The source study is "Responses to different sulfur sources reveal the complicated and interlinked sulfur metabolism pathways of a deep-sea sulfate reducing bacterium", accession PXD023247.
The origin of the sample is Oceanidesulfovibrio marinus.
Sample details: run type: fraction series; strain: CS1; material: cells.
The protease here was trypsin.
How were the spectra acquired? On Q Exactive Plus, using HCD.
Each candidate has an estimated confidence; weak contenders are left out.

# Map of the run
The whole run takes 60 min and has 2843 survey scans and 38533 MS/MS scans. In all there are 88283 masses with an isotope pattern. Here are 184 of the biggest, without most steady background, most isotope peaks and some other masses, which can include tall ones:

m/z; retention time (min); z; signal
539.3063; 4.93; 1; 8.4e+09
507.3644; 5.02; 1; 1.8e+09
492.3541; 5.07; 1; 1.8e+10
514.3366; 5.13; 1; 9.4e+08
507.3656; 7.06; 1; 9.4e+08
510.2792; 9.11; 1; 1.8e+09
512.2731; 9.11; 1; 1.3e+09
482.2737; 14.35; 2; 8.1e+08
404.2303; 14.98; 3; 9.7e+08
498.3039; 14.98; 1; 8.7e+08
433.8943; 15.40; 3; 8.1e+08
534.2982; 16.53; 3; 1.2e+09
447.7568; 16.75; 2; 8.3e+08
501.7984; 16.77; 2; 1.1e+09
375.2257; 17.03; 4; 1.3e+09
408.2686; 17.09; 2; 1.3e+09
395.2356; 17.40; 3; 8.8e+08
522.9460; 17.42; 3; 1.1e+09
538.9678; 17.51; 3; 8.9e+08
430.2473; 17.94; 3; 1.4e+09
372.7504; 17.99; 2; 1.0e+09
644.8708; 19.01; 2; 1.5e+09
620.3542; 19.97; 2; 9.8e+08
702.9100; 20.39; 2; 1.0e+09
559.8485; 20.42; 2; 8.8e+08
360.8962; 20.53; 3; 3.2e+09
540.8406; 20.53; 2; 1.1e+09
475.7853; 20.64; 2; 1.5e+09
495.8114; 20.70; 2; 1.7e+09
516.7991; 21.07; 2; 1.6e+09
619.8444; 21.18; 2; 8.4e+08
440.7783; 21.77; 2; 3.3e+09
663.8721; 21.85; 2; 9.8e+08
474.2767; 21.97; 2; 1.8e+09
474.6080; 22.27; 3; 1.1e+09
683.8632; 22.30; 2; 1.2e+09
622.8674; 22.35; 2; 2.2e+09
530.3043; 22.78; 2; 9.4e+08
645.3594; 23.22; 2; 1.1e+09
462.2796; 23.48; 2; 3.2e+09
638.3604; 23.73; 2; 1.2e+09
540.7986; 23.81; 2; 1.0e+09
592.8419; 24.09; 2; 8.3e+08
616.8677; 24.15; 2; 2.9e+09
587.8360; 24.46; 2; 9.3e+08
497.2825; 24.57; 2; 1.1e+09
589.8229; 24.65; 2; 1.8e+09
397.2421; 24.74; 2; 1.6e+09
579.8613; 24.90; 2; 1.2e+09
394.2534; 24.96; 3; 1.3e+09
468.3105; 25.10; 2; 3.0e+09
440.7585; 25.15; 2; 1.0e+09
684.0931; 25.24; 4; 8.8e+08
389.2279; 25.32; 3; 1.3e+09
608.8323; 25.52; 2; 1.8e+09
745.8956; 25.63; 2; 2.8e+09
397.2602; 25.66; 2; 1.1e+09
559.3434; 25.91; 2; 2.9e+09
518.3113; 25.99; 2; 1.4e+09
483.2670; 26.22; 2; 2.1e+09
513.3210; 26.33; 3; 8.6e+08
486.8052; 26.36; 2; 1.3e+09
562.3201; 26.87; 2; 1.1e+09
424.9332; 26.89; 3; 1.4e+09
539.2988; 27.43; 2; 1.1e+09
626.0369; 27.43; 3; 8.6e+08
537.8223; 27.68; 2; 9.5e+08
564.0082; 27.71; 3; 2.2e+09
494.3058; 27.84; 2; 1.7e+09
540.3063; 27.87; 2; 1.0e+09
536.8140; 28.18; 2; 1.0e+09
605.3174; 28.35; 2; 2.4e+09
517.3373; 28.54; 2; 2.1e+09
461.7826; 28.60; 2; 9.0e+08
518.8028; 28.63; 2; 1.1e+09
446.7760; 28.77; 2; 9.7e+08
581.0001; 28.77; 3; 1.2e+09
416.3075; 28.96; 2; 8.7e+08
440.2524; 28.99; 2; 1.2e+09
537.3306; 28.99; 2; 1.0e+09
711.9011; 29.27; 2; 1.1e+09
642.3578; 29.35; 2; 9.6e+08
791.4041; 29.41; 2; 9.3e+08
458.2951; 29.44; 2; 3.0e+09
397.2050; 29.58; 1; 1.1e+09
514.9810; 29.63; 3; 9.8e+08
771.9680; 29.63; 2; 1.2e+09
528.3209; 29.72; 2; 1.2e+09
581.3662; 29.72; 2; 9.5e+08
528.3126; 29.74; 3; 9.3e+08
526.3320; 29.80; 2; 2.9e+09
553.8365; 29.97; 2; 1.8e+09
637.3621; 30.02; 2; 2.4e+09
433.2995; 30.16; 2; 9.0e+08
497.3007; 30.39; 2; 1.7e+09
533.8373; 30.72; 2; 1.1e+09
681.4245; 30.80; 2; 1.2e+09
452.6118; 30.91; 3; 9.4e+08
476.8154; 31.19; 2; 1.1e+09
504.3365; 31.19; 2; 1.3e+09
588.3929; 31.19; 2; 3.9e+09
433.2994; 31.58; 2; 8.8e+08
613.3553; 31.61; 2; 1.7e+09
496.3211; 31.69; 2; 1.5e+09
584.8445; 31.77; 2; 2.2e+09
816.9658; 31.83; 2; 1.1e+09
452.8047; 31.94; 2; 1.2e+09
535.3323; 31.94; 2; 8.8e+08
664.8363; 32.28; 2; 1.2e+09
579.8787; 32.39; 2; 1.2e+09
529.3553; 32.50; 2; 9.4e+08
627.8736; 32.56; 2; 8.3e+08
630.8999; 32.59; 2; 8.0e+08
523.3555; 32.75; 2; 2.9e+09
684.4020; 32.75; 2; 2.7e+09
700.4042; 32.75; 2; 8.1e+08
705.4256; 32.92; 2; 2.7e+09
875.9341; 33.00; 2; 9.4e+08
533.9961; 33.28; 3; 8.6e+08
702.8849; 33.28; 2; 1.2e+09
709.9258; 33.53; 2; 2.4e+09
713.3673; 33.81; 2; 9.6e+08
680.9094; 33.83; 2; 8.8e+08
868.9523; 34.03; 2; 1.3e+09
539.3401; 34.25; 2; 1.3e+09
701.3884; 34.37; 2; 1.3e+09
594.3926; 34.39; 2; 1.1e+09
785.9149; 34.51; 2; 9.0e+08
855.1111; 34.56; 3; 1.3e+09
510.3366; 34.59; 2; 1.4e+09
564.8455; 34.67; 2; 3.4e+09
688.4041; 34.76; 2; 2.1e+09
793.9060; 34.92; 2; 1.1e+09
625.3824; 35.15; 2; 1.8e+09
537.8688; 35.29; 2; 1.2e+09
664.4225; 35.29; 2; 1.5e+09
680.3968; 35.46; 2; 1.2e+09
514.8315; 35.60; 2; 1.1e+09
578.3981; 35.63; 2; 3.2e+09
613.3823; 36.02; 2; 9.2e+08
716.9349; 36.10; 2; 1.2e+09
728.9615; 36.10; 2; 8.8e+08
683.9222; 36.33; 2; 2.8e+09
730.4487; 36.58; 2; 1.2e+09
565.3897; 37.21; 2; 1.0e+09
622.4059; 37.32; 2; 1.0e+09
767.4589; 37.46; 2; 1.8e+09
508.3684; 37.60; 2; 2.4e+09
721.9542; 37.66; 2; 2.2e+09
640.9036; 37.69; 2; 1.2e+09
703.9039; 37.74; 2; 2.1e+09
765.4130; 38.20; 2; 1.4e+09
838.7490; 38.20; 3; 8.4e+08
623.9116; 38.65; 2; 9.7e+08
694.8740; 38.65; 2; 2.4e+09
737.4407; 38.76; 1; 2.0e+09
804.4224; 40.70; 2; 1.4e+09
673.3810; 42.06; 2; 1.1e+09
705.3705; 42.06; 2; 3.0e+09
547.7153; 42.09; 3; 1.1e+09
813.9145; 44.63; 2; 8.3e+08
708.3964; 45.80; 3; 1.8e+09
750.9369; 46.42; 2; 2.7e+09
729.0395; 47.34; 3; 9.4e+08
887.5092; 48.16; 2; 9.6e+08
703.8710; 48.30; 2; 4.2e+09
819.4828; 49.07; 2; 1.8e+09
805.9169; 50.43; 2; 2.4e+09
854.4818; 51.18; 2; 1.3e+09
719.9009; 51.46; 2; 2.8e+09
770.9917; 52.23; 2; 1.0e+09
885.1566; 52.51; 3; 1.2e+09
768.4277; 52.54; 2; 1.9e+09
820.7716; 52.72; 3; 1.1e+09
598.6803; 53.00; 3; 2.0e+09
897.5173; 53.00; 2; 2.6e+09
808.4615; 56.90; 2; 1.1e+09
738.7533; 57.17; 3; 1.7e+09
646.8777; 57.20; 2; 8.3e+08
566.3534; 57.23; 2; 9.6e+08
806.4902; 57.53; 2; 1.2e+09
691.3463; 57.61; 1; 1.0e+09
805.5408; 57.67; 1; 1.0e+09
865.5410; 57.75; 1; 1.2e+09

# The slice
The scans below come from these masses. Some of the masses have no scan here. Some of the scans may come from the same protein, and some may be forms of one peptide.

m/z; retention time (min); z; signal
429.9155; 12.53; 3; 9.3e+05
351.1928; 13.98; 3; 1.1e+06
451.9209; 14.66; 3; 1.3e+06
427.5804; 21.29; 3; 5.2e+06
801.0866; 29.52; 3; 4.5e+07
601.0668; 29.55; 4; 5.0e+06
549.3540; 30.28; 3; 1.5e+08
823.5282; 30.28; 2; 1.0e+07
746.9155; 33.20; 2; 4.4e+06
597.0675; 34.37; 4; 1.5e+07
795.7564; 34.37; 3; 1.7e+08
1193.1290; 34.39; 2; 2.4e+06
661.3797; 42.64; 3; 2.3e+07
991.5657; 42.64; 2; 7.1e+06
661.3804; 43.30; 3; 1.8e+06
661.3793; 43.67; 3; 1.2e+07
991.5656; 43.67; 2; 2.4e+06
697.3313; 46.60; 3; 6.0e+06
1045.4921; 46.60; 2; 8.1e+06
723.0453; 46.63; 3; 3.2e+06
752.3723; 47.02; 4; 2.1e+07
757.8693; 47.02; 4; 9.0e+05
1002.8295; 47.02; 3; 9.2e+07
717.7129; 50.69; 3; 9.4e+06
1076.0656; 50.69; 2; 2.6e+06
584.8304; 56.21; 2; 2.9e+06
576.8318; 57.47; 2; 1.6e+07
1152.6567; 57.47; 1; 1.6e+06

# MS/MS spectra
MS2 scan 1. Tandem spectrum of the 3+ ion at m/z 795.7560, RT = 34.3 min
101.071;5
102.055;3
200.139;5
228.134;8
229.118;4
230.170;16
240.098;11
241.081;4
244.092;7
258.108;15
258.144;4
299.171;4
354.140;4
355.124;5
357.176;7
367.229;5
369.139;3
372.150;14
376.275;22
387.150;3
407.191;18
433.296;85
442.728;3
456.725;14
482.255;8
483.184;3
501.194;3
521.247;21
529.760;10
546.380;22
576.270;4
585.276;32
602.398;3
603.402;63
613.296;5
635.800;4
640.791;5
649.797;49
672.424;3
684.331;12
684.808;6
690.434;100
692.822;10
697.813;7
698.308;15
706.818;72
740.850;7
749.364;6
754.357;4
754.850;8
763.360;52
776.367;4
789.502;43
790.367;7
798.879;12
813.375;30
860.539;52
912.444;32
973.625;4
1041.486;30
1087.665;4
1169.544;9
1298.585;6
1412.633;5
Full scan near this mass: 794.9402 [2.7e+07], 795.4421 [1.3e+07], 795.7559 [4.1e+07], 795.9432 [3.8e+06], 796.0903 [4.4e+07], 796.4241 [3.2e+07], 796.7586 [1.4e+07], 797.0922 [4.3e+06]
First choice: (tmt)-HDMAEVEQENIAVSGLGK(tmt) (secure)
Protein: Phosphoenolpyruvate synthase (DQK91_06945, A0A6P1ZK04)
Peak labels: 101.071 -> imm(Q), 102.055 -> imm(E), 200.139 -> internal NI-28, 228.134 -> internal NI, 229.118 -> internal EV, 230.170 -> whole tag, 240.098 -> internal EQ-18, 244.092 -> internal EN, 258.108 -> internal EQ, 258.144 -> internal AVS, 299.171 -> internal NIA, 354.140 -> internal QEN-18, 357.176 -> internal VEQ, 367.229 -> b1, 369.139 -> internal EQE-18, 372.150 -> internal QEN, 376.275 -> y1, 387.150 -> internal EQE, 407.191 -> b5^2+, 433.296 -> y2, 456.725 -> b6^2+, 482.255 -> b2, 501.194 -> internal EQEN, 521.247 -> b7^2+, 546.380 -> y3, 576.270 -> b8-18^2+, 585.276 -> b8^2+, 603.402 -> y4, 613.296 -> b3, 640.791 -> b9-18^2+, 649.797 -> b9^2+, 672.424 -> y5-18, 684.331 -> b4, 690.434 -> y5, 697.813 -> b10-18^2+, 698.308 -> b10-17^2+, 706.818 -> b10^2+, 754.357 -> b11-18^2+, 754.850 -> b11-17^2+, 763.360 -> b11^2+, 789.502 -> y6, 790.367 -> b12-17^2+, 798.879 -> b12^2+, 813.375 -> b5, 860.539 -> y7, 912.444 -> b6, 973.625 -> y8, 1041.486 -> b7, 1087.665 -> y9, 1169.544 -> b8, 1298.585 -> b9, 1412.633 -> b10

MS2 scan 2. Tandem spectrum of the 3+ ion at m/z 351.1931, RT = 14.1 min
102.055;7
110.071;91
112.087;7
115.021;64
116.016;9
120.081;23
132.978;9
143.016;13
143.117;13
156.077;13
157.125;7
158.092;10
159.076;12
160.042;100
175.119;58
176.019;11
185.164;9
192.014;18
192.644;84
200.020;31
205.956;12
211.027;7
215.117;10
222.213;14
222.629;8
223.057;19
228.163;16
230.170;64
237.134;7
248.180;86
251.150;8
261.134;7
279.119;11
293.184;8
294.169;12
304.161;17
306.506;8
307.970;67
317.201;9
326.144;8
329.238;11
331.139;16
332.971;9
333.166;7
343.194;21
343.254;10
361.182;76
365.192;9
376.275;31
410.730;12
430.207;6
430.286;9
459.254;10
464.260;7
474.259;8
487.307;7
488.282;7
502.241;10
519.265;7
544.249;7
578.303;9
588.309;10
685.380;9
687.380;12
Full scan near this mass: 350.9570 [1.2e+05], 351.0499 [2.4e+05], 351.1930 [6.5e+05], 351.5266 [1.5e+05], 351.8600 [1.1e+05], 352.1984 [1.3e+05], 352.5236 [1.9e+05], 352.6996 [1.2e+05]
First choice: NLHVNIGER (secure)
Protein: ABC transporter ATP-binding protein (DQK91_11760, A0A6P1ZJG6)
Peak labels: 102.055 -> imm(E), 110.071 -> imm(H), 112.087 -> imm(R-17), 158.092 -> y1-17, 175.119 -> y1, 304.161 -> y2, 361.182 -> y3, 365.192 -> b3, 464.260 -> b4, 578.303 -> b5, 588.309 -> y5, 687.380 -> y6

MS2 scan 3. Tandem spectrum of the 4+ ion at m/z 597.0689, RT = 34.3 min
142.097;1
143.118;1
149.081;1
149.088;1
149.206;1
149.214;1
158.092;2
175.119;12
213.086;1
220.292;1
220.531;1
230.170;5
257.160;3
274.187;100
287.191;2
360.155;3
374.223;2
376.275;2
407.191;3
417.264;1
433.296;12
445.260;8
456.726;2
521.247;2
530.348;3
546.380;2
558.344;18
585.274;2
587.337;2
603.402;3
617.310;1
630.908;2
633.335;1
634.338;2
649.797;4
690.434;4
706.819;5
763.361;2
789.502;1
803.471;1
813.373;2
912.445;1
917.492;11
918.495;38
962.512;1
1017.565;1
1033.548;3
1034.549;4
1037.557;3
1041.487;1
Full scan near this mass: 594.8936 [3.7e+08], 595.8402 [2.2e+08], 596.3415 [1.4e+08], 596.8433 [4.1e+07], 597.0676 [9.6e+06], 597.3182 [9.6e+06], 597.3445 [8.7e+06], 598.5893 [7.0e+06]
The same neutral mass as scan 1, in a different charge state and at about the same time. Recurring here: that scan's b10^2+, b11^2+, y1, y2, y3, y4, y5 and y6.
First choice: (tmt)-HDMAEVEQENIAVSGLGK(tmt) (secure)
Protein: Phosphoenolpyruvate synthase (DQK91_06945, A0A6P1ZK04)
Peak labels: 230.170 -> whole tag, 376.275 -> y1, 407.191 -> b5^2+, 433.296 -> y2, 456.726 -> b6^2+, 521.247 -> b7^2+, 546.380 -> y3, 585.274 -> b8^2+, 603.402 -> y4, 649.797 -> b9^2+, 690.434 -> y5, 706.819 -> b10^2+, 763.361 -> b11^2+, 789.502 -> y6, 813.373 -> b5, 912.445 -> b6, 1041.487 -> b7

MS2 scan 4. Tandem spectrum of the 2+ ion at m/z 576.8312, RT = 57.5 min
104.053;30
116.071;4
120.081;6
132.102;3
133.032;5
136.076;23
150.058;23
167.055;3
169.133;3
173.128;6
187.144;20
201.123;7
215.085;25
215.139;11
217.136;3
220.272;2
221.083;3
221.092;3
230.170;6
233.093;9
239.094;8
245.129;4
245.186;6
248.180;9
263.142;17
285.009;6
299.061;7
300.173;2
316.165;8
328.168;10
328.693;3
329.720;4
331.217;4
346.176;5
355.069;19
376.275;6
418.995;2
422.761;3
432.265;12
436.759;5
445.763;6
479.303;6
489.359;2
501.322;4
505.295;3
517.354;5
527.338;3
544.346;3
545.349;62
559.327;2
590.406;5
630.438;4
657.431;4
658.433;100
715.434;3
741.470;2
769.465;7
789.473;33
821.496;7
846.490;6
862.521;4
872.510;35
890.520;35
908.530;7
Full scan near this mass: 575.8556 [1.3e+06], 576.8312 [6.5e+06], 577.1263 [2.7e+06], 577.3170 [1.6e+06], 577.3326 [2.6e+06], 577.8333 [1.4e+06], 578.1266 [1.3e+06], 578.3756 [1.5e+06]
First choice: (tmt)-TTLLMTLM (secure)
Protein: ABC transporter ATP-binding protein (DQK91_11760, A0A6P1ZJG6)
Peak labels: 104.053 -> imm(M), 150.058 -> y1, 187.144 -> internal TL-28, 215.085 -> internal MT-18, 215.139 -> internal TL, 230.170 -> whole tag, 233.093 -> internal MT, 263.142 -> y2, 331.217 -> b1, 346.176 -> y3-18, 432.265 -> b2, 517.354 -> a3, 527.338 -> b3-18, 545.349 -> b3, 630.438 -> a4, 658.433 -> b4, 789.473 -> b5, 862.521 -> a6, 872.510 -> b6-18, 890.520 -> b6

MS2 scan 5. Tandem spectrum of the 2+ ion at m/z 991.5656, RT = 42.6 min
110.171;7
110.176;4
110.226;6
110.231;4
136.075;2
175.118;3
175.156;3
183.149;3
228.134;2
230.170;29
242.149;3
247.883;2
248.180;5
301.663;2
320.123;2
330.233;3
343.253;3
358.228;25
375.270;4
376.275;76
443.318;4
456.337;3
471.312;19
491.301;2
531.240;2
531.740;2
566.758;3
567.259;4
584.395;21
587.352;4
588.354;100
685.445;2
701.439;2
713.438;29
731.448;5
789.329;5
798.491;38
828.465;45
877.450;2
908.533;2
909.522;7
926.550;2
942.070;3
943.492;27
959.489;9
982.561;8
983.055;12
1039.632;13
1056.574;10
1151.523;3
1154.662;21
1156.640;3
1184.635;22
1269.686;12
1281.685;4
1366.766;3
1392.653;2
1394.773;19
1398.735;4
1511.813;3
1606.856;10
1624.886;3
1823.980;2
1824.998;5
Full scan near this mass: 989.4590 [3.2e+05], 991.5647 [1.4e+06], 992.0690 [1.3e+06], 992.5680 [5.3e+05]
First choice: (tmt)-QLLEN(deam)DIQPIPDK(tmt) (secure)
Protein: ABC transporter ATP-binding protein (DQK91_11760, A0A6P1ZJG6)
Peak labels: 230.170 -> whole tag, 242.149 -> internal IQ, 330.233 -> a1, 358.228 -> b1, 376.275 -> y1, 443.318 -> a2, 471.312 -> b2, 491.301 -> y2, 584.395 -> b3, 588.354 -> y3, 685.445 -> a4, 701.439 -> y4, 713.438 -> b4, 798.491 -> y5, 828.465 -> b5, 908.533 -> y6-18, 909.522 -> y6-17, 926.550 -> y6, 943.492 -> b6, 982.561 -> precursor-18^2+, 983.055 -> precursor-17^2+, 1039.632 -> y7, 1056.574 -> b7, 1154.662 -> y8, 1156.640 -> a8, 1184.635 -> b8, 1269.686 -> y9, 1281.685 -> b9, 1394.773 -> b10, 1398.735 -> y10, 1511.813 -> y11, 1606.856 -> b12, 1624.886 -> y12

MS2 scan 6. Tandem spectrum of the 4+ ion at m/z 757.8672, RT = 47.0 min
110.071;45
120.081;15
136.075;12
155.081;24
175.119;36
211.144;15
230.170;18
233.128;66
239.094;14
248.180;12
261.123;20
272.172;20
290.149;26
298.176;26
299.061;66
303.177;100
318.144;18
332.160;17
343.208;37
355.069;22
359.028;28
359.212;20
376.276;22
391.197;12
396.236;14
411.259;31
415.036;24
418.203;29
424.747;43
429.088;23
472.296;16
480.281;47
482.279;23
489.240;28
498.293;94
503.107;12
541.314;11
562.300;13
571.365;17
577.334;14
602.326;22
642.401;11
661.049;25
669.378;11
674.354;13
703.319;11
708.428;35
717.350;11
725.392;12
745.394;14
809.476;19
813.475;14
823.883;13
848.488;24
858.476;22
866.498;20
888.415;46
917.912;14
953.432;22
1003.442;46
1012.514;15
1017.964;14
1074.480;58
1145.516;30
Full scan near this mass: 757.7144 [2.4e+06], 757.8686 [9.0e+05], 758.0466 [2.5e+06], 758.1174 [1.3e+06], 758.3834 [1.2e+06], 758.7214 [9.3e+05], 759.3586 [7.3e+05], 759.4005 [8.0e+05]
First choice: (tmt)-TVEDALHQAGFASFEEQTEALEAQR with a sodium ion in place of a proton (+21.982 Da); the site is not settled (uncertain)
Protein: Phosphoenolpyruvate synthase (DQK91_06945, A0A6P1ZK04), if the peptide is right
Peak labels: 110.071 -> imm(H), 120.081 -> imm(F), 175.119 -> y1, 230.170 -> whole tag, 303.177 -> y2, 541.314 -> b3-18, 562.300 -> b8^2+, 674.354 -> b4, 745.394 -> b5, 858.476 -> b6, 917.912 -> y16^2+, 953.432 -> y17^2+

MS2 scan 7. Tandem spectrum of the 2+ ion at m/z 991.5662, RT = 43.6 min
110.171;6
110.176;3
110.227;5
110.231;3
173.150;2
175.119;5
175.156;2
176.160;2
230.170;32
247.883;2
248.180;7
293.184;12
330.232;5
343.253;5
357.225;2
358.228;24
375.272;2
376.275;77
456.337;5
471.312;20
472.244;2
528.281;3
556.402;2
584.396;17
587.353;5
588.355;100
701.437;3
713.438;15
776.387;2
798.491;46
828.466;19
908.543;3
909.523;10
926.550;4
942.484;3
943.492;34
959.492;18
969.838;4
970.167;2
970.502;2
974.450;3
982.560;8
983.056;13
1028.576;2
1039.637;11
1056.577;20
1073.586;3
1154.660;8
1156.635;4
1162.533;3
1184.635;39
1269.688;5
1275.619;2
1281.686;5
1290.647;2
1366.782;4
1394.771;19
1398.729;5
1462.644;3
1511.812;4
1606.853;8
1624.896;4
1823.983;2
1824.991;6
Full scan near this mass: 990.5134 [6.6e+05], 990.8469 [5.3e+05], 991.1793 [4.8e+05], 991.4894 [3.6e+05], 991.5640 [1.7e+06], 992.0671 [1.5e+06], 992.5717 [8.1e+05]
Same precursor as scan 5. The peaks in common include scan 5's y5, y6, y7, y8, y9, y10, y11 and y12.
First choice: (tmt)-QLLEN(deam)DIQPIPDK(tmt) (secure)
Protein: ABC transporter ATP-binding protein (DQK91_11760, A0A6P1ZJG6)
Peak labels: 230.170 -> whole tag, 330.232 -> a1, 358.228 -> b1, 376.275 -> y1, 471.312 -> b2, 556.402 -> a3, 584.396 -> b3, 588.355 -> y3, 701.437 -> y4, 713.438 -> b4, 798.491 -> y5, 828.466 -> b5, 908.543 -> y6-18, 909.523 -> y6-17, 926.550 -> y6, 943.492 -> b6, 982.560 -> precursor-18^2+, 983.056 -> precursor-17^2+, 1028.576 -> a7, 1039.637 -> y7, 1056.577 -> b7, 1154.660 -> y8, 1156.635 -> a8, 1184.635 -> b8, 1269.688 -> y9, 1281.686 -> b9, 1366.782 -> a10, 1394.771 -> b10, 1398.729 -> y10, 1511.812 -> y11, 1606.853 -> b12, 1624.896 -> y12

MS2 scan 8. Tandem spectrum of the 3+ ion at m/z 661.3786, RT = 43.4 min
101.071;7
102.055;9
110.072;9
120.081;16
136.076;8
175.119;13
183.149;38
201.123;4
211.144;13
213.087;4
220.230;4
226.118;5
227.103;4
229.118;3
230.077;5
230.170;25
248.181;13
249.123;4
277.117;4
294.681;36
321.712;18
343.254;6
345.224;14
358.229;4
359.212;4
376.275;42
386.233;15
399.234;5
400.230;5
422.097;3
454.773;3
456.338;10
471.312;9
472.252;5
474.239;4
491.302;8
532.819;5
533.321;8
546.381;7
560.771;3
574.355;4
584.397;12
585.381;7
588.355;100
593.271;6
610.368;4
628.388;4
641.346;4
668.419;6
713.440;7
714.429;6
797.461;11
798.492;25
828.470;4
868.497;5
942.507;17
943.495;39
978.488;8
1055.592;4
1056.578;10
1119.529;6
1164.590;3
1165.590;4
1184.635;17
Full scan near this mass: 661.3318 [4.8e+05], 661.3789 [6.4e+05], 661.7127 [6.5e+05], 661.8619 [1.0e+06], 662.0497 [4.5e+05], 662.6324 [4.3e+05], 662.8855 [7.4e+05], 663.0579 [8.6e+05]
Same neutral mass as scan 5, in a different charge state. Recurring here: that scan's b5, b6, b7, b8, y1, y2, y3 and y5.
First choice: (tmt)-QLLEN(deam)DIQPIPDK(tmt) (probable)
Protein: ABC transporter ATP-binding protein (DQK91_11760, A0A6P1ZJG6)
Peak labels: 101.071 -> imm(Q), 102.055 -> imm(E), 183.149 -> internal PI-28, 201.123 -> internal DI-28, 211.144 -> internal PI, 213.087 -> internal PD, 226.118 -> internal QP, 229.118 -> internal DI, 230.170 -> whole tag, 294.681 -> y3^2+, 358.229 -> b1, 376.275 -> y1, 454.773 -> y6-18^2+, 471.312 -> b2, 491.302 -> y2, 584.397 -> b3, 588.355 -> y3, 713.440 -> b4, 798.492 -> y5, 828.470 -> b5, 943.495 -> b6, 1056.578 -> b7, 1184.635 -> b8

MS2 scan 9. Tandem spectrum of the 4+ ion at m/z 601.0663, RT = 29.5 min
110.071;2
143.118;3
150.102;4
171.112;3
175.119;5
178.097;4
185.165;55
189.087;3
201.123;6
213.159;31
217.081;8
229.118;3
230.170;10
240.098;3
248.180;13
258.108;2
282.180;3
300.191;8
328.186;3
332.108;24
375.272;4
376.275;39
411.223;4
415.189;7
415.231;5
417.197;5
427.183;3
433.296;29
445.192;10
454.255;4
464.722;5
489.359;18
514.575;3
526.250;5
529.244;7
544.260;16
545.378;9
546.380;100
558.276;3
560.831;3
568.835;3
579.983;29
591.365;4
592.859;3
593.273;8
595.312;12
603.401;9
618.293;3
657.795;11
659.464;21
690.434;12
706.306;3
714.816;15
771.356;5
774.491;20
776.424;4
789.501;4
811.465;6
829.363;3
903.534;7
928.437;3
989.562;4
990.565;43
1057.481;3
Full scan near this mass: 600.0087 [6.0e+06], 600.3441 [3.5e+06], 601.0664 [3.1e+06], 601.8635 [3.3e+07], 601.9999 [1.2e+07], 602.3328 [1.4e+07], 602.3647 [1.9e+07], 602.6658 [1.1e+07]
Against scan 3, this peptide measures about 15.99 Da heavier. Recurring here: that scan's y1, y2, y3, y4, y5 and y6. Shifted by that mass, divided by the ion's charge: scan 3's b5 to 829.363, b5^2+ to 415.189, b6 to 928.437, b6^2+ to 464.722, b7 to 1057.481.
First choice: (tmt)-HDM(ox)AEVEQENIAVSGLGK(tmt) (secure)
Protein: Phosphoenolpyruvate synthase (DQK91_06945, A0A6P1ZK04)
Peak labels: 110.071 -> imm(H), 230.170 -> whole tag, 376.275 -> y1, 415.189 -> b5^2+, 433.296 -> y2, 454.255 -> a2, 464.722 -> b6^2+, 529.244 -> b7^2+, 546.380 -> y3, 593.273 -> b8^2+, 603.401 -> y4, 657.795 -> b9^2+, 690.434 -> y5, 706.306 -> b10-17^2+, 714.816 -> b10^2+, 771.356 -> b11^2+, 789.501 -> y6, 829.363 -> b5, 928.437 -> b6, 1057.481 -> b7

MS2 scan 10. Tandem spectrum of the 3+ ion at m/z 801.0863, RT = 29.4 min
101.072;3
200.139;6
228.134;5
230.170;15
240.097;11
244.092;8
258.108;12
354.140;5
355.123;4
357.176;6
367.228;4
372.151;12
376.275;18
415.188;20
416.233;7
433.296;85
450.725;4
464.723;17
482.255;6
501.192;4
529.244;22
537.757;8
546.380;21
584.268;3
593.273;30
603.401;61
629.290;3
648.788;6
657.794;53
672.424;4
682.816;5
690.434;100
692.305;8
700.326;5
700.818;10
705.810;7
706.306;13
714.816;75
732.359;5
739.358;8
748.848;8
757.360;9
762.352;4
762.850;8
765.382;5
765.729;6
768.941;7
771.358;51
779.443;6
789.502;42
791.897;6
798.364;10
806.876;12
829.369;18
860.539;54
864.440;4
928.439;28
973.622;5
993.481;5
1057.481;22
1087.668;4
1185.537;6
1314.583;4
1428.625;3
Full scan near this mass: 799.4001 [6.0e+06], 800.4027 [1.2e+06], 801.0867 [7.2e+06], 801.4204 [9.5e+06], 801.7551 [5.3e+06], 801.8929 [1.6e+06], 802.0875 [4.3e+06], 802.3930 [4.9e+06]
Same neutral mass as scan 9, in a different charge state and at about the same time. Recurring here: scan 9's b10^2+, b11^2+, y1, y2, y3, y4, y5 and y6.
First choice: (tmt)-HDM(ox)AEVEQENIAVSGLGK(tmt) (secure)
Protein: Phosphoenolpyruvate synthase (DQK91_06945, A0A6P1ZK04)
Peak labels: 101.072 -> imm(Q), 200.139 -> internal NI-28, 228.134 -> internal NI, 230.170 -> whole tag, 240.097 -> internal EQ-18, 244.092 -> internal EN, 258.108 -> internal EQ, 354.140 -> internal QEN-18, 357.176 -> internal VEQ, 367.228 -> b1, 372.151 -> internal QEN, 376.275 -> y1, 415.188 -> b5^2+, 433.296 -> y2, 464.723 -> b6^2+, 482.255 -> b2, 501.192 -> internal EQEN, 529.244 -> b7^2+, 546.380 -> y3, 584.268 -> b8-18^2+, 593.273 -> b8^2+, 603.401 -> y4, 629.290 -> b3, 648.788 -> b9-18^2+, 657.794 -> b9^2+, 672.424 -> y5-18, 690.434 -> y5, 700.326 -> b4, 705.810 -> b10-18^2+, 706.306 -> b10-17^2+, 714.816 -> b10^2+, 762.352 -> b11-18^2+, 762.850 -> b11-17^2+, 771.358 -> b11^2+, 789.502 -> y6, 798.364 -> b12-17^2+, 806.876 -> b12^2+, 829.369 -> b5, 860.539 -> y7, 864.440 -> b6-64, 928.439 -> b6, 973.622 -> y8, 993.481 -> b7-64, 1057.481 -> b7, 1087.668 -> y9, 1185.537 -> b8, 1314.583 -> b9, 1428.625 -> b10

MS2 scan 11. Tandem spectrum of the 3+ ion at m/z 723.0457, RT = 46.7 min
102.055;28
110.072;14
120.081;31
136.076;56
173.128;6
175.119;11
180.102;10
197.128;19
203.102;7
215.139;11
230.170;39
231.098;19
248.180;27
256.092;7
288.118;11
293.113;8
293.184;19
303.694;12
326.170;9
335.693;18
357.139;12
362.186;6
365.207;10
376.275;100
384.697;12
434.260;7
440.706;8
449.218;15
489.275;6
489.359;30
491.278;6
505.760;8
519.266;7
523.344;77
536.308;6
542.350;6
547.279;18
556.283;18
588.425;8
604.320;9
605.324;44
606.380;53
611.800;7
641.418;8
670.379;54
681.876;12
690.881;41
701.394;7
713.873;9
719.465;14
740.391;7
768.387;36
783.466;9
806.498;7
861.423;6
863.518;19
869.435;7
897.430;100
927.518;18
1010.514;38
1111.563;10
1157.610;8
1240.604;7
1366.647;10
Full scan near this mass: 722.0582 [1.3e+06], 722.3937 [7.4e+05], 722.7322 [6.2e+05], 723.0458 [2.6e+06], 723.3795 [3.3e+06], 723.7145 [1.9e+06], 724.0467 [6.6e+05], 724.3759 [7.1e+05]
First choice: (tmt)-GFGNYEITEGSIM(ox)FK(tmt) (secure)
Protein: ABC transporter ATP-binding protein (DQK91_11760, A0A6P1ZJG6)
Peak labels: 102.055 -> imm(E), 120.081 -> imm(F), 136.076 -> imm(Y), 197.128 -> internal IT-18, 203.102 -> internal TE-28, 215.139 -> internal IT, 230.170 -> whole tag, 231.098 -> internal TE, 288.118 -> internal TEG, 293.113 -> internal YE, 303.694 -> y3-64^2+, 335.693 -> y3^2+, 376.275 -> y1, 434.260 -> b2, 491.278 -> b3, 523.344 -> y2, 605.324 -> b4, 606.380 -> y3-64, 670.379 -> y3, 719.465 -> y4-64, 740.391 -> a5, 768.387 -> b5, 783.466 -> y4, 806.498 -> y5-64, 863.518 -> y6-64, 869.435 -> a6, 897.430 -> b6, 927.518 -> y6, 1010.514 -> b7, 1111.563 -> b8, 1157.610 -> y8, 1240.604 -> b9, 1366.647 -> b11-18

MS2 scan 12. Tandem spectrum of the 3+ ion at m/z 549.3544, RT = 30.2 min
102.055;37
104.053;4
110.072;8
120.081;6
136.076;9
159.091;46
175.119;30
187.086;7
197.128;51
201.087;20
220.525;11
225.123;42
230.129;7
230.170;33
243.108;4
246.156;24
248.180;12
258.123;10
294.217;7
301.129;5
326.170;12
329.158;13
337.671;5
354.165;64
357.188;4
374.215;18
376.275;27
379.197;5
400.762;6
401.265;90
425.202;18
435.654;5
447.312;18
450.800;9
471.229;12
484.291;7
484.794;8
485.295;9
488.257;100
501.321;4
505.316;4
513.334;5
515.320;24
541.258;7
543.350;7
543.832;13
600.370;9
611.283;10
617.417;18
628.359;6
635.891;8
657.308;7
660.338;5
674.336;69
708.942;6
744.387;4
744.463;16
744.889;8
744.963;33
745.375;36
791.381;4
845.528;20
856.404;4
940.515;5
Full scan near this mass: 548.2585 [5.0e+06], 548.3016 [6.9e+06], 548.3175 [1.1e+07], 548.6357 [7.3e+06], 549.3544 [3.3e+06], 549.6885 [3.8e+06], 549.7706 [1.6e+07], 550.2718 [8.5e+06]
First choice: (tmt)-K(tmt)VDVEGLAK(tmt) (secure)
Protein: ABC transporter ATP-binding protein (DQK91_11760, A0A6P1ZJG6)
Peak labels: 102.055 -> imm(E), 230.170 -> whole tag, 294.217 -> b1^2+, 376.275 -> y1, 401.265 -> b3^2+, 447.312 -> y2, 450.800 -> b4^2+, 515.320 -> b5^2+, 543.350 -> precursor-18^3+, 543.832 -> b6^2+, 600.370 -> b7^2+, 617.417 -> y4, 635.891 -> b8^2+, 845.528 -> y6

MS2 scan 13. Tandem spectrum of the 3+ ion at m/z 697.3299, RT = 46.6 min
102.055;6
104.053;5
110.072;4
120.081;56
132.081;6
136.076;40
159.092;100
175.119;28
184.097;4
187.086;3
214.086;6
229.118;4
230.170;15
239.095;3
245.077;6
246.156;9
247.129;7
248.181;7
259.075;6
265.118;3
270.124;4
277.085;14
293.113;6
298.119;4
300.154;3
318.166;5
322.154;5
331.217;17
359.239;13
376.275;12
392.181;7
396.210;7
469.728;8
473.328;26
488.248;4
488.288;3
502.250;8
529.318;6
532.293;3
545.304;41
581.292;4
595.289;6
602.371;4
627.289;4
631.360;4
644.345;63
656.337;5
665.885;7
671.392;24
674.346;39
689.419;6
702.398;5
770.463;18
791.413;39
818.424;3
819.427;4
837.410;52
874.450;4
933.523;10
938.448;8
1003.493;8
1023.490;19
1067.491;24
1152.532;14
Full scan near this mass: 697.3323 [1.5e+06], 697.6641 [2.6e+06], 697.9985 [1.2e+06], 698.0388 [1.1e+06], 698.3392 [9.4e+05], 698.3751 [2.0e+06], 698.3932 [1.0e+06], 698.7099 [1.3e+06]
First choice: (tmt)-TPTDFM(ox)EWYEGELAR (secure)
Protein: Phosphoenolpyruvate synthase (DQK91_06945, A0A6P1ZK04)
Peak labels: 102.055 -> imm(E), 104.053 -> imm(M), 120.081 -> imm(F), 136.076 -> imm(Y), 159.092 -> imm(W), 175.119 -> y1, 230.170 -> whole tag, 246.156 -> y2, 259.075 -> internal M(ox)E-18, 265.118 -> internal YE-28, 277.085 -> internal M(ox)E, 293.113 -> internal YE, 300.154 -> internal GEL, 331.217 -> b1, 359.239 -> y3, 529.318 -> b3, 545.304 -> y5, 644.345 -> b4, 656.337 -> y6-18, 674.346 -> y6, 791.413 -> b5, 837.410 -> y7, 874.450 -> b6-64, 938.448 -> b6, 1003.493 -> b7-64, 1023.490 -> y8, 1067.491 -> b7, 1152.532 -> y9

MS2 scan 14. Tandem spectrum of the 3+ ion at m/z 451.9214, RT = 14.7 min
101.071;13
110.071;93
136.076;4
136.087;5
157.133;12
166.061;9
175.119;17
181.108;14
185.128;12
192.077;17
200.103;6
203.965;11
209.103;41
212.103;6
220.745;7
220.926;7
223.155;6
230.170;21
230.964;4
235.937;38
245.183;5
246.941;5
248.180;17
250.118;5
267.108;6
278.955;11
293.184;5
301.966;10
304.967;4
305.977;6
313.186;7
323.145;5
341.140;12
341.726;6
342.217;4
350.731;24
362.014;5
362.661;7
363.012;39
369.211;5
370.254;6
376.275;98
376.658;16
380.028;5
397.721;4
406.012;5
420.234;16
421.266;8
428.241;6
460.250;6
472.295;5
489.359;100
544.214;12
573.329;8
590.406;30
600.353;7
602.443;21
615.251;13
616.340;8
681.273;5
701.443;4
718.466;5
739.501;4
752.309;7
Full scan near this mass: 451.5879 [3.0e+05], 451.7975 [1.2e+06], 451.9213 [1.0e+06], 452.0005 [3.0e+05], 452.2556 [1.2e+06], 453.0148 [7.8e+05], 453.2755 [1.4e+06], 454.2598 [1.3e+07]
First choice: AHNYEHILK(tmt) (secure)
Protein: Phosphoenolpyruvate synthase (DQK91_06945, A0A6P1ZK04)
Peak labels: 110.071 -> imm(H), 136.076 -> imm(Y), 181.108 -> a2, 209.103 -> b2, 230.170 -> whole tag, 245.183 -> y2^2+, 267.108 -> internal EH, 323.145 -> b3, 370.254 -> y4^2+, 376.275 -> y1, 376.658 -> b6^2+, 428.241 -> y8^3+, 489.359 -> y2, 544.214 -> internal HNYE, 573.329 -> y7^2+, 602.443 -> y3, 615.251 -> b5, 739.501 -> y4, 752.309 -> b6

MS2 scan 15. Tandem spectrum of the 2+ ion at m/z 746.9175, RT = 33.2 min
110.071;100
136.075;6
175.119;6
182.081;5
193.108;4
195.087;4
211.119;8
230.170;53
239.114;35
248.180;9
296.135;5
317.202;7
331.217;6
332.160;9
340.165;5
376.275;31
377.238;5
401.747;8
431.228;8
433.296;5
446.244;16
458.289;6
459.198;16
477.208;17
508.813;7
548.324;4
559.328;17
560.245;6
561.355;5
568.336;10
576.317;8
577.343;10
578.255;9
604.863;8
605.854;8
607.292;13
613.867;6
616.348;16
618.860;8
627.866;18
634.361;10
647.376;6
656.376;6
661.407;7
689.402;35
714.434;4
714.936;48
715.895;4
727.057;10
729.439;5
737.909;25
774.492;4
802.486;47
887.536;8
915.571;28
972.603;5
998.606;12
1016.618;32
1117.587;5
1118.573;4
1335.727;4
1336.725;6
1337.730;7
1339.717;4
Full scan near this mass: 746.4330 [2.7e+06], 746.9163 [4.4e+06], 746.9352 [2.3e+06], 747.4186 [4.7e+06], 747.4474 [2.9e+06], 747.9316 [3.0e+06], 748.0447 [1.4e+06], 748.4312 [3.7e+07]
First choice: (tmt)-TTSGLIITHTGY (secure)
Protein: ABC transporter ATP-binding protein (DQK91_11760, A0A6P1ZJG6)
Peak labels: 110.071 -> imm(H), 136.075 -> imm(Y), 182.081 -> y1, 211.119 -> internal TH-28, 230.170 -> whole tag, 239.114 -> internal TH, 296.135 -> internal HTG, 331.217 -> b1, 459.198 -> y4-18, 477.208 -> y4, 548.324 -> a4, 560.245 -> y5-18, 568.336 -> b9-18^2+, 576.317 -> b4, 577.343 -> b9^2+, 578.255 -> y5, 618.860 -> b10-18^2+, 627.866 -> b10^2+, 647.376 -> b11-18^2+, 656.376 -> b11^2+, 661.407 -> a5, 689.402 -> b5, 737.909 -> precursor-18^2+, 774.492 -> a6, 802.486 -> b6, 915.571 -> b7, 998.606 -> b8-18, 1016.618 -> b8

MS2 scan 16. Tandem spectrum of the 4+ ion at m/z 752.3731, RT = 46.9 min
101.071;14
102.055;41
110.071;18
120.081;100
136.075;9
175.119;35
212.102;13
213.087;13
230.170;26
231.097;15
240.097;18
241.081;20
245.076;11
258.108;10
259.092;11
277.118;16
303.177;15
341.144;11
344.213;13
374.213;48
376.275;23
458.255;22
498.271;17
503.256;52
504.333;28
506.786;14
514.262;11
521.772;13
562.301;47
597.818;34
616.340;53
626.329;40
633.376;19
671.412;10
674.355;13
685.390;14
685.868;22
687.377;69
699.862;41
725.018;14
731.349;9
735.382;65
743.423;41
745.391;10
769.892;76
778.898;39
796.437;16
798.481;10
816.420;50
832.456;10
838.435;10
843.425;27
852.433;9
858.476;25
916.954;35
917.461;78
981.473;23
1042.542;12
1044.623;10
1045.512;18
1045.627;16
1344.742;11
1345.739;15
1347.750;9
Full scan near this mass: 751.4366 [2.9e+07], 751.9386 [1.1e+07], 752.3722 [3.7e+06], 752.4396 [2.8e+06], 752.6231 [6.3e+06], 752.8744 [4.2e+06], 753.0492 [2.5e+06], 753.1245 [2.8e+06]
First choice: (tmt)-TVEDALHQAGFASFEEQTEALEAQR (secure)
Protein: Phosphoenolpyruvate synthase (DQK91_06945, A0A6P1ZK04)
Peak labels: 101.071 -> imm(Q), 102.055 -> imm(E), 110.071 -> imm(H), 120.081 -> imm(F), 175.119 -> y1, 213.087 -> internal TE-18, 230.170 -> whole tag, 231.097 -> internal TE, 240.097 -> internal EQ-18, 241.081 -> internal EE-18, 245.076 -> internal ED, 258.108 -> internal EQ, 259.092 -> internal EE, 277.118 -> internal FE, 303.177 -> y2, 374.213 -> y3, 498.271 -> b7^2+, 503.256 -> y4, 514.262 -> y9-18^2+, 562.301 -> b8^2+, 597.818 -> b9^2+, 616.340 -> y5, 626.329 -> b10^2+, 674.355 -> b4, 687.377 -> y6, 699.862 -> b11^2+, 735.382 -> b12^2+, 745.391 -> b5, 769.892 -> b13-18^2+, 778.898 -> b13^2+, 816.420 -> y7, 843.425 -> b14-18^2+, 852.433 -> b14^2+, 858.476 -> b6, 916.954 -> b15^2+, 917.461 -> y8, 981.473 -> b16^2+

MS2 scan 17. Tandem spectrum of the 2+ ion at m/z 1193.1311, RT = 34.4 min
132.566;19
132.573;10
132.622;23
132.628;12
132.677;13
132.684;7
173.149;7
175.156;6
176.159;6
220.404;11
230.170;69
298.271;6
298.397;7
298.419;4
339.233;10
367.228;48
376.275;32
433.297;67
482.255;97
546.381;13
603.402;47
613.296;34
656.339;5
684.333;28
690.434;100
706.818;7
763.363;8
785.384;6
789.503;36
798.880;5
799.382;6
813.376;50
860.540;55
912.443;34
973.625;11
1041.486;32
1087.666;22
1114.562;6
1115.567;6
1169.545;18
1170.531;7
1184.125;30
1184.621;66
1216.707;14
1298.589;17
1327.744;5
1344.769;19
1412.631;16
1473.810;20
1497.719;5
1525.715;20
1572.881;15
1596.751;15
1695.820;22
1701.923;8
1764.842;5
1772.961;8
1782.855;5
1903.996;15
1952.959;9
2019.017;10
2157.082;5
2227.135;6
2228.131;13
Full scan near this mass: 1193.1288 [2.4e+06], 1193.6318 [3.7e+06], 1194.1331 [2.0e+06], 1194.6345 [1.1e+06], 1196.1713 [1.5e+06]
Same neutral mass as scan 3, at another charge and at about the same time. Shared peaks include scan 3's b10^2+, b11^2+, y1, y2, y3, y4, y5 and y6.
First choice: (tmt)-HDMAEVEQENIAVSGLGK(tmt) (secure)
Protein: Phosphoenolpyruvate synthase (DQK91_06945, A0A6P1ZK04)
Peak labels: 230.170 -> whole tag, 339.233 -> a1, 367.228 -> b1, 376.275 -> y1, 433.297 -> y2, 482.255 -> b2, 546.381 -> y3, 603.402 -> y4, 613.296 -> b3, 656.339 -> a4, 684.333 -> b4, 690.434 -> y5, 706.818 -> b10^2+, 763.363 -> b11^2+, 785.384 -> a5, 789.503 -> y6, 798.880 -> b12^2+, 799.382 -> b12^2+ M+1, 813.376 -> b5, 860.540 -> y7, 912.443 -> b6, 973.625 -> y8, 1041.486 -> b7, 1087.666 -> y9, 1169.545 -> b8, 1184.125 -> precursor-18^2+, 1184.621 -> precursor-17^2+, 1216.707 -> y10, 1298.589 -> b9, 1327.744 -> y11-17, 1344.769 -> y11, 1412.631 -> b10, 1473.810 -> y12, 1497.719 -> a11, 1525.715 -> b11, 1572.881 -> y13, 1596.751 -> b12, 1695.820 -> b13, 1701.923 -> y14, 1764.842 -> b14-18, 1772.961 -> y15, 1782.855 -> b14, 1903.996 -> y16, 1952.959 -> b16, 2019.017 -> y17

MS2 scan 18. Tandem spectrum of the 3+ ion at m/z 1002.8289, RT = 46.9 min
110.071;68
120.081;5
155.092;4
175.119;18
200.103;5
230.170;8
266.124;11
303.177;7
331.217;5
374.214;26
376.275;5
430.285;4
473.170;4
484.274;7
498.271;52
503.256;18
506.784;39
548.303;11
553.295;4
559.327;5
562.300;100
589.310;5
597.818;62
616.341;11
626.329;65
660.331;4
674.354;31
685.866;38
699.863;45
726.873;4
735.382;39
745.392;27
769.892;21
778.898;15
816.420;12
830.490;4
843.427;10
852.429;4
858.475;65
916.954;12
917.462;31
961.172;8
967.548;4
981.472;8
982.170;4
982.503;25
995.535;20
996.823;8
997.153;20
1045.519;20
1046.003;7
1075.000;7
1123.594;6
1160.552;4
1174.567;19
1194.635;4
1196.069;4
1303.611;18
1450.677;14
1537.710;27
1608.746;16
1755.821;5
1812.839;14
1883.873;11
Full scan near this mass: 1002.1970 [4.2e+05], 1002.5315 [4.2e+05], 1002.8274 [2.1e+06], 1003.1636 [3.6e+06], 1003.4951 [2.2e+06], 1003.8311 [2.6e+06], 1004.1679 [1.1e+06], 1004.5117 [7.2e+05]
Same neutral mass as scan 16, in a different charge state and at about the same time. The peaks in common include scan 16's b16^2+, y1, y2, y3, y4, y5, y7 and y8.
First choice: (tmt)-TVEDALHQAGFASFEEQTEALEAQR (secure)
Protein: Phosphoenolpyruvate synthase (DQK91_06945, A0A6P1ZK04)
Peak labels: 110.071 -> imm(H), 120.081 -> imm(F), 175.119 -> y1, 200.103 -> internal QA, 230.170 -> whole tag, 266.124 -> internal HQ, 303.177 -> y2, 331.217 -> b1, 374.214 -> y3, 430.285 -> b2, 498.271 -> b7^2+, 503.256 -> y4, 553.295 -> b8-18^2+, 559.327 -> b3, 562.300 -> b8^2+, 589.310 -> b9-17^2+, 597.818 -> b9^2+, 616.341 -> y5, 626.329 -> b10^2+, 674.354 -> b4, 699.863 -> b11^2+, 726.873 -> b12-17^2+, 735.382 -> b12^2+, 745.392 -> b5, 769.892 -> b13-18^2+, 778.898 -> b13^2+, 816.420 -> y7, 843.427 -> b14-18^2+, 852.429 -> b14^2+, 858.475 -> b6, 916.954 -> b15^2+, 917.462 -> y8, 981.472 -> b16^2+, 995.535 -> b7, 996.823 -> precursor-18^3+, 997.153 -> precursor-17^3+, 1045.519 -> y9, 1075.000 -> y19^2+, 1123.594 -> b8, 1160.552 -> b19^2+, 1174.567 -> y10, 1194.635 -> b9, 1196.069 -> b20^2+, 1303.611 -> y11, 1450.677 -> y12, 1537.710 -> y13, 1608.746 -> y14, 1755.821 -> y15, 1812.839 -> y16, 1883.873 -> y17

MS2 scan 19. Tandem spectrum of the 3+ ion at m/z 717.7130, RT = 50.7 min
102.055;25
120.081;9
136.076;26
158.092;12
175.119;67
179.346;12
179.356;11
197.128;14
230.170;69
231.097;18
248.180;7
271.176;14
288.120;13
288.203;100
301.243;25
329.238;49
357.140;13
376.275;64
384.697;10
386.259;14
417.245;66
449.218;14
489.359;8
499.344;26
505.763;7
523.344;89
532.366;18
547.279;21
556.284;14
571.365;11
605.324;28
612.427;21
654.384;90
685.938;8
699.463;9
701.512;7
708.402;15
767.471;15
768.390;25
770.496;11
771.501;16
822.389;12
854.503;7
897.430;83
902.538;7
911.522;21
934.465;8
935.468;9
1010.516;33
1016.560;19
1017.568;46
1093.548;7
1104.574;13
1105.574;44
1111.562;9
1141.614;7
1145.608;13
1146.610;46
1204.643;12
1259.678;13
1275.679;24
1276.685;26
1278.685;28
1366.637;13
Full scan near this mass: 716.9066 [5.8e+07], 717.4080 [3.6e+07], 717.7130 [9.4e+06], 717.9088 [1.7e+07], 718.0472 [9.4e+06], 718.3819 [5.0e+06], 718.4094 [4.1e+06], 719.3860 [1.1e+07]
Compared with scan 11, the neutral mass is about 16.00 Da lighter. Shared peaks include scan 11's b4, b5, b6, b7, b8, y1 and y2. Shifted by that mass: that scan's y3 to 654.384, y4 to 767.471, y6 to 911.522, y8 to 1141.614.
First choice: (tmt)-GFGNYEITEGSIMFK(tmt) (secure)
Protein: ABC transporter ATP-binding protein (DQK91_11760, A0A6P1ZJG6)
Peak labels: 102.055 -> imm(E), 120.081 -> imm(F), 136.076 -> imm(Y), 230.170 -> whole tag, 288.120 -> internal TEG, 376.275 -> y1, 523.344 -> y2, 605.324 -> b4, 654.384 -> y3, 767.471 -> y4, 768.390 -> b5, 854.503 -> y5, 897.430 -> b6, 911.522 -> y6, 1010.516 -> b7, 1093.548 -> b8-18, 1111.562 -> b8, 1141.614 -> y8, 1366.637 -> b11-18

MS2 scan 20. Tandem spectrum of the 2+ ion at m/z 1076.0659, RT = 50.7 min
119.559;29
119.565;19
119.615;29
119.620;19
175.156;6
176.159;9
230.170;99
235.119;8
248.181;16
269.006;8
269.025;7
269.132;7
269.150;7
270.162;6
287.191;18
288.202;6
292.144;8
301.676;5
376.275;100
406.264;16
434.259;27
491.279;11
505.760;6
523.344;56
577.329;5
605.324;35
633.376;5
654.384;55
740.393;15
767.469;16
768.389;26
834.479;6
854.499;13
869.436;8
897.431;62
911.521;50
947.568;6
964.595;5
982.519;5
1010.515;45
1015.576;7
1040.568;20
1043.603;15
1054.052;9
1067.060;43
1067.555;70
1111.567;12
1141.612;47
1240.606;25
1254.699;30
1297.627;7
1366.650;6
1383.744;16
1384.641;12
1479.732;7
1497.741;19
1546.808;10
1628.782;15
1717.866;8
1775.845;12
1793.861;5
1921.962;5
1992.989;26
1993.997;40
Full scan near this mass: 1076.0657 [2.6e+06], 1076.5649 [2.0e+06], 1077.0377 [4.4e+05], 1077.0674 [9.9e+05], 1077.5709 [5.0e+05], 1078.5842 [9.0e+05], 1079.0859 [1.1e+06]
Same neutral mass as scan 19, in a different charge state and at about the same time. Shared peaks include that scan's b8, y1, y2, y3, y4, y5, y6 and y8.
First choice: (tmt)-GFGNYEITEGSIMFK(tmt) (secure)
Protein: ABC transporter ATP-binding protein (DQK91_11760, A0A6P1ZJG6)
Peak labels: 230.170 -> whole tag, 287.191 -> b1, 376.275 -> y1, 406.264 -> a2, 434.259 -> b2, 491.279 -> b3, 523.344 -> y2, 577.329 -> a4, 605.324 -> b4, 654.384 -> y3, 740.393 -> a5, 767.469 -> y4, 768.389 -> b5, 854.499 -> y5, 869.436 -> a6, 897.431 -> b6, 911.521 -> y6, 982.519 -> a7, 1010.515 -> b7, 1040.568 -> y7, 1067.060 -> precursor-18^2+, 1067.555 -> precursor-17^2+, 1111.567 -> b8, 1141.612 -> y8, 1240.606 -> b9, 1254.699 -> y9, 1297.627 -> b10, 1366.650 -> b11-18, 1383.744 -> y10, 1479.732 -> b12-18, 1497.741 -> b12, 1546.808 -> y11, 1628.782 -> b13, 1717.866 -> y13, 1775.845 -> b14

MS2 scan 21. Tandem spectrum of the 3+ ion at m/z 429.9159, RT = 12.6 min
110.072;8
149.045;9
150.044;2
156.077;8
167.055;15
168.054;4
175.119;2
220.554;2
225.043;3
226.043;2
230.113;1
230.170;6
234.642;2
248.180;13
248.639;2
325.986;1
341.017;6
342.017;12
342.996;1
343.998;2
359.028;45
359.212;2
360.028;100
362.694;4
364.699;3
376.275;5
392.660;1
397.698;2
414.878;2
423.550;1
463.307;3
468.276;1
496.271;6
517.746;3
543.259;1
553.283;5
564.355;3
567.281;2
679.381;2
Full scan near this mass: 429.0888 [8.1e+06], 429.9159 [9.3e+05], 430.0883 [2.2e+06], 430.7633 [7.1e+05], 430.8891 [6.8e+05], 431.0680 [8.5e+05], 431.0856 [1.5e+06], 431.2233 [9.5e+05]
First choice: (tmt)-EHLDTSK(tmt) (probable)
Protein: Phosphoenolpyruvate synthase (DQK91_06945, A0A6P1ZK04)
Peak labels: 110.072 -> imm(H), 230.170 -> whole tag, 248.639 -> b2^2+, 359.212 -> b1, 362.694 -> b4^2+, 376.275 -> y1, 463.307 -> y2, 468.276 -> a2, 496.271 -> b2, 564.355 -> y3, 679.381 -> y4

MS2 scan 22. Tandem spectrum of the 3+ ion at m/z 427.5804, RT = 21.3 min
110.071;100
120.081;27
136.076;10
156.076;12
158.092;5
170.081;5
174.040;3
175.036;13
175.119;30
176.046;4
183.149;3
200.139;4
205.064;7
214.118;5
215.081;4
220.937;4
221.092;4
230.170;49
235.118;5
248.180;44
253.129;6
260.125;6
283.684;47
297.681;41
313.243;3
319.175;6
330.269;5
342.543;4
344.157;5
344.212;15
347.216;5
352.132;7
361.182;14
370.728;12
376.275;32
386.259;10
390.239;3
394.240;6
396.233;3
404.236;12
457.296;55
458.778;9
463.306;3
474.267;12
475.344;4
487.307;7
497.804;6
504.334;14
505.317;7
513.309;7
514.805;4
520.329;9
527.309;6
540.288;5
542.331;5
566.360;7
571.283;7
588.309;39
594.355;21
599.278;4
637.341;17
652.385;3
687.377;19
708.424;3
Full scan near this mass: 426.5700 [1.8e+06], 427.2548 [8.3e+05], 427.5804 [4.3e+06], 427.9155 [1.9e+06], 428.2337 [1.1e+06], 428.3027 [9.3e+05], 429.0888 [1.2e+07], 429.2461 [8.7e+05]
Relative to scan 2, this peptide measures about 229.16 Da heavier. Shared peaks include that scan's y1, y3, y5 and y6. Shifted by that mass: that scan's b3 to 594.355.
First choice: (tmt)-NLHVNIGER (secure)
Protein: ABC transporter ATP-binding protein (DQK91_11760, A0A6P1ZJG6)
Peak labels: 110.071 -> imm(H), 158.092 -> y1-17, 175.119 -> y1, 214.118 -> internal VN, 230.170 -> whole tag, 297.681 -> b3^2+, 344.157 -> y3-17, 344.212 -> b1, 347.216 -> b4^2+, 361.182 -> y3, 404.236 -> b5^2+, 457.296 -> b2, 474.267 -> y4, 566.360 -> a3, 571.283 -> y5-17, 588.309 -> y5, 594.355 -> b3, 687.377 -> y6

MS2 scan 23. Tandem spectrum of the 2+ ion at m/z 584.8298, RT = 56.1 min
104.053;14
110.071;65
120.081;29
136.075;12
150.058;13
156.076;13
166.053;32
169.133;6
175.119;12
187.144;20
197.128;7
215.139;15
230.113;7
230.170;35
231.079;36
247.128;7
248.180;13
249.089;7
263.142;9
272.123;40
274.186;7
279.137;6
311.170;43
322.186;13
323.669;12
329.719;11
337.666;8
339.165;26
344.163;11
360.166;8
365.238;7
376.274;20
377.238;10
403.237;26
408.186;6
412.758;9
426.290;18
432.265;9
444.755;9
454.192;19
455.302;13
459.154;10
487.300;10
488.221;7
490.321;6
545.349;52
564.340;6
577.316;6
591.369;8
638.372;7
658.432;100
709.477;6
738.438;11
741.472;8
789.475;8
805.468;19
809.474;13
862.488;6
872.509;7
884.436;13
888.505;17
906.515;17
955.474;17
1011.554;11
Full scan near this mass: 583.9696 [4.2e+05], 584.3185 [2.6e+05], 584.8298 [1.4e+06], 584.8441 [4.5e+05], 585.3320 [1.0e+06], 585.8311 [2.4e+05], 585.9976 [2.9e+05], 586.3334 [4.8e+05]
Against scan 4, this peptide measures about 16.00 Da heavier. The peaks in common include that scan's b2, b3, b4, y1 and y2. Moved by the same mass: that scan's b5 to 805.468, b6 to 906.515.
First choice: (tmt)-TTLLM(ox)TLM (secure)
Protein: ABC transporter ATP-binding protein (DQK91_11760, A0A6P1ZJG6)
Peak labels: 104.053 -> imm(M), 150.058 -> y1, 230.170 -> whole tag, 263.142 -> y2, 432.265 -> b2, 545.349 -> b3, 658.432 -> b4, 741.472 -> b5-64, 805.468 -> b5, 888.505 -> b6-18, 906.515 -> b6

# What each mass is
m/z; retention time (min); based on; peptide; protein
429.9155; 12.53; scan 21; (tmt)-EHLDTSK(tmt); Phosphoenolpyruvate synthase (A0A6P1ZK04)
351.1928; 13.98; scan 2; NLHVNIGER; ABC transporter ATP-binding protein (A0A6P1ZJG6)
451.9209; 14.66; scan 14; AHNYEHILK(tmt); Phosphoenolpyruvate synthase (A0A6P1ZK04)
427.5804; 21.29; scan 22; (tmt)-NLHVNIGER; ABC transporter ATP-binding protein (A0A6P1ZJG6)
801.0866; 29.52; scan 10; (tmt)-HDM(ox)AEVEQENIAVSGLGK(tmt); Phosphoenolpyruvate synthase (A0A6P1ZK04)
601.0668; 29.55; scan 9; (tmt)-HDM(ox)AEVEQENIAVSGLGK(tmt); Phosphoenolpyruvate synthase (A0A6P1ZK04)
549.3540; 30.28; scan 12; (tmt)-K(tmt)VDVEGLAK(tmt); ABC transporter ATP-binding protein (A0A6P1ZJG6)
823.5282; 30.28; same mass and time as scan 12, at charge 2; (tmt)-K(tmt)VDVEGLAK(tmt); ABC transporter ATP-binding protein (A0A6P1ZJG6)
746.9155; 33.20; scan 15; (tmt)-TTSGLIITHTGY; ABC transporter ATP-binding protein (A0A6P1ZJG6)
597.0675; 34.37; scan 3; (tmt)-HDMAEVEQENIAVSGLGK(tmt); Phosphoenolpyruvate synthase (A0A6P1ZK04)
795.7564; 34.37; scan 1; (tmt)-HDMAEVEQENIAVSGLGK(tmt); Phosphoenolpyruvate synthase (A0A6P1ZK04)
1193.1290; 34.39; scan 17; (tmt)-HDMAEVEQENIAVSGLGK(tmt); Phosphoenolpyruvate synthase (A0A6P1ZK04)
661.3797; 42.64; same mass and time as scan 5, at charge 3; (tmt)-QLLEN(deam)DIQPIPDK(tmt); ABC transporter ATP-binding protein (A0A6P1ZJG6)
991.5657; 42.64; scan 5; (tmt)-QLLEN(deam)DIQPIPDK(tmt); ABC transporter ATP-binding protein (A0A6P1ZJG6)
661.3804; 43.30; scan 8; (tmt)-QLLEN(deam)DIQPIPDK(tmt); ABC transporter ATP-binding protein (A0A6P1ZJG6)
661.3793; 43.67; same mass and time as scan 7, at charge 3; (tmt)-QLLEN(deam)DIQPIPDK(tmt); ABC transporter ATP-binding protein (A0A6P1ZJG6)
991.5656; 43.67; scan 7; (tmt)-QLLEN(deam)DIQPIPDK(tmt); ABC transporter ATP-binding protein (A0A6P1ZJG6)
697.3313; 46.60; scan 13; (tmt)-TPTDFM(ox)EWYEGELAR; Phosphoenolpyruvate synthase (A0A6P1ZK04)
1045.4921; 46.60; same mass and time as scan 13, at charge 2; (tmt)-TPTDFM(ox)EWYEGELAR; Phosphoenolpyruvate synthase (A0A6P1ZK04)
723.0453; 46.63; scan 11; (tmt)-GFGNYEITEGSIM(ox)FK(tmt); ABC transporter ATP-binding protein (A0A6P1ZJG6)
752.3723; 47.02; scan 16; (tmt)-TVEDALHQAGFASFEEQTEALEAQR; Phosphoenolpyruvate synthase (A0A6P1ZK04)
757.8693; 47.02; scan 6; (tmt)-TVEDALHQAGFASFEEQTEALEAQR plus a sodium ion in place of a proton (+21.982 Da), site not determined (only a guess); Phosphoenolpyruvate synthase (A0A6P1ZK04), if the peptide is right
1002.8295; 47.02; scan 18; (tmt)-TVEDALHQAGFASFEEQTEALEAQR; Phosphoenolpyruvate synthase (A0A6P1ZK04)
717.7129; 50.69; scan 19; (tmt)-GFGNYEITEGSIMFK(tmt); ABC transporter ATP-binding protein (A0A6P1ZJG6)
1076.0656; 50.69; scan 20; (tmt)-GFGNYEITEGSIMFK(tmt); ABC transporter ATP-binding protein (A0A6P1ZJG6)
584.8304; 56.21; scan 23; (tmt)-TTLLM(ox)TLM; ABC transporter ATP-binding protein (A0A6P1ZJG6)
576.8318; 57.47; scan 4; (tmt)-TTLLMTLM; ABC transporter ATP-binding protein (A0A6P1ZJG6)
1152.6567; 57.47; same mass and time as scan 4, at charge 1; (tmt)-TTLLMTLM; ABC transporter ATP-binding protein (A0A6P1ZJG6)

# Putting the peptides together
- Scans 1, 3, 9, 10, 13, 14, 16, 17, 18 and 21: 5 peptides of Phosphoenolpyruvate synthase (DQK91_06945, A0A6P1ZK04). These scans cover residues 1072-1089, 1105-1113, 1117-1131, 1138-1144 and 1173-1197 of its 1201 residues. Scan 6 may belong here too.
- Scans 2, 4, 5, 7, 8, 11, 12, 15, 19, 20, 22 and 23: 6 peptides of ABC transporter ATP-binding protein (DQK91_11760, A0A6P1ZJG6). These scans cover residues 6-14, 41-63, 107-115, 175-187 and 197-208 of its 252 residues.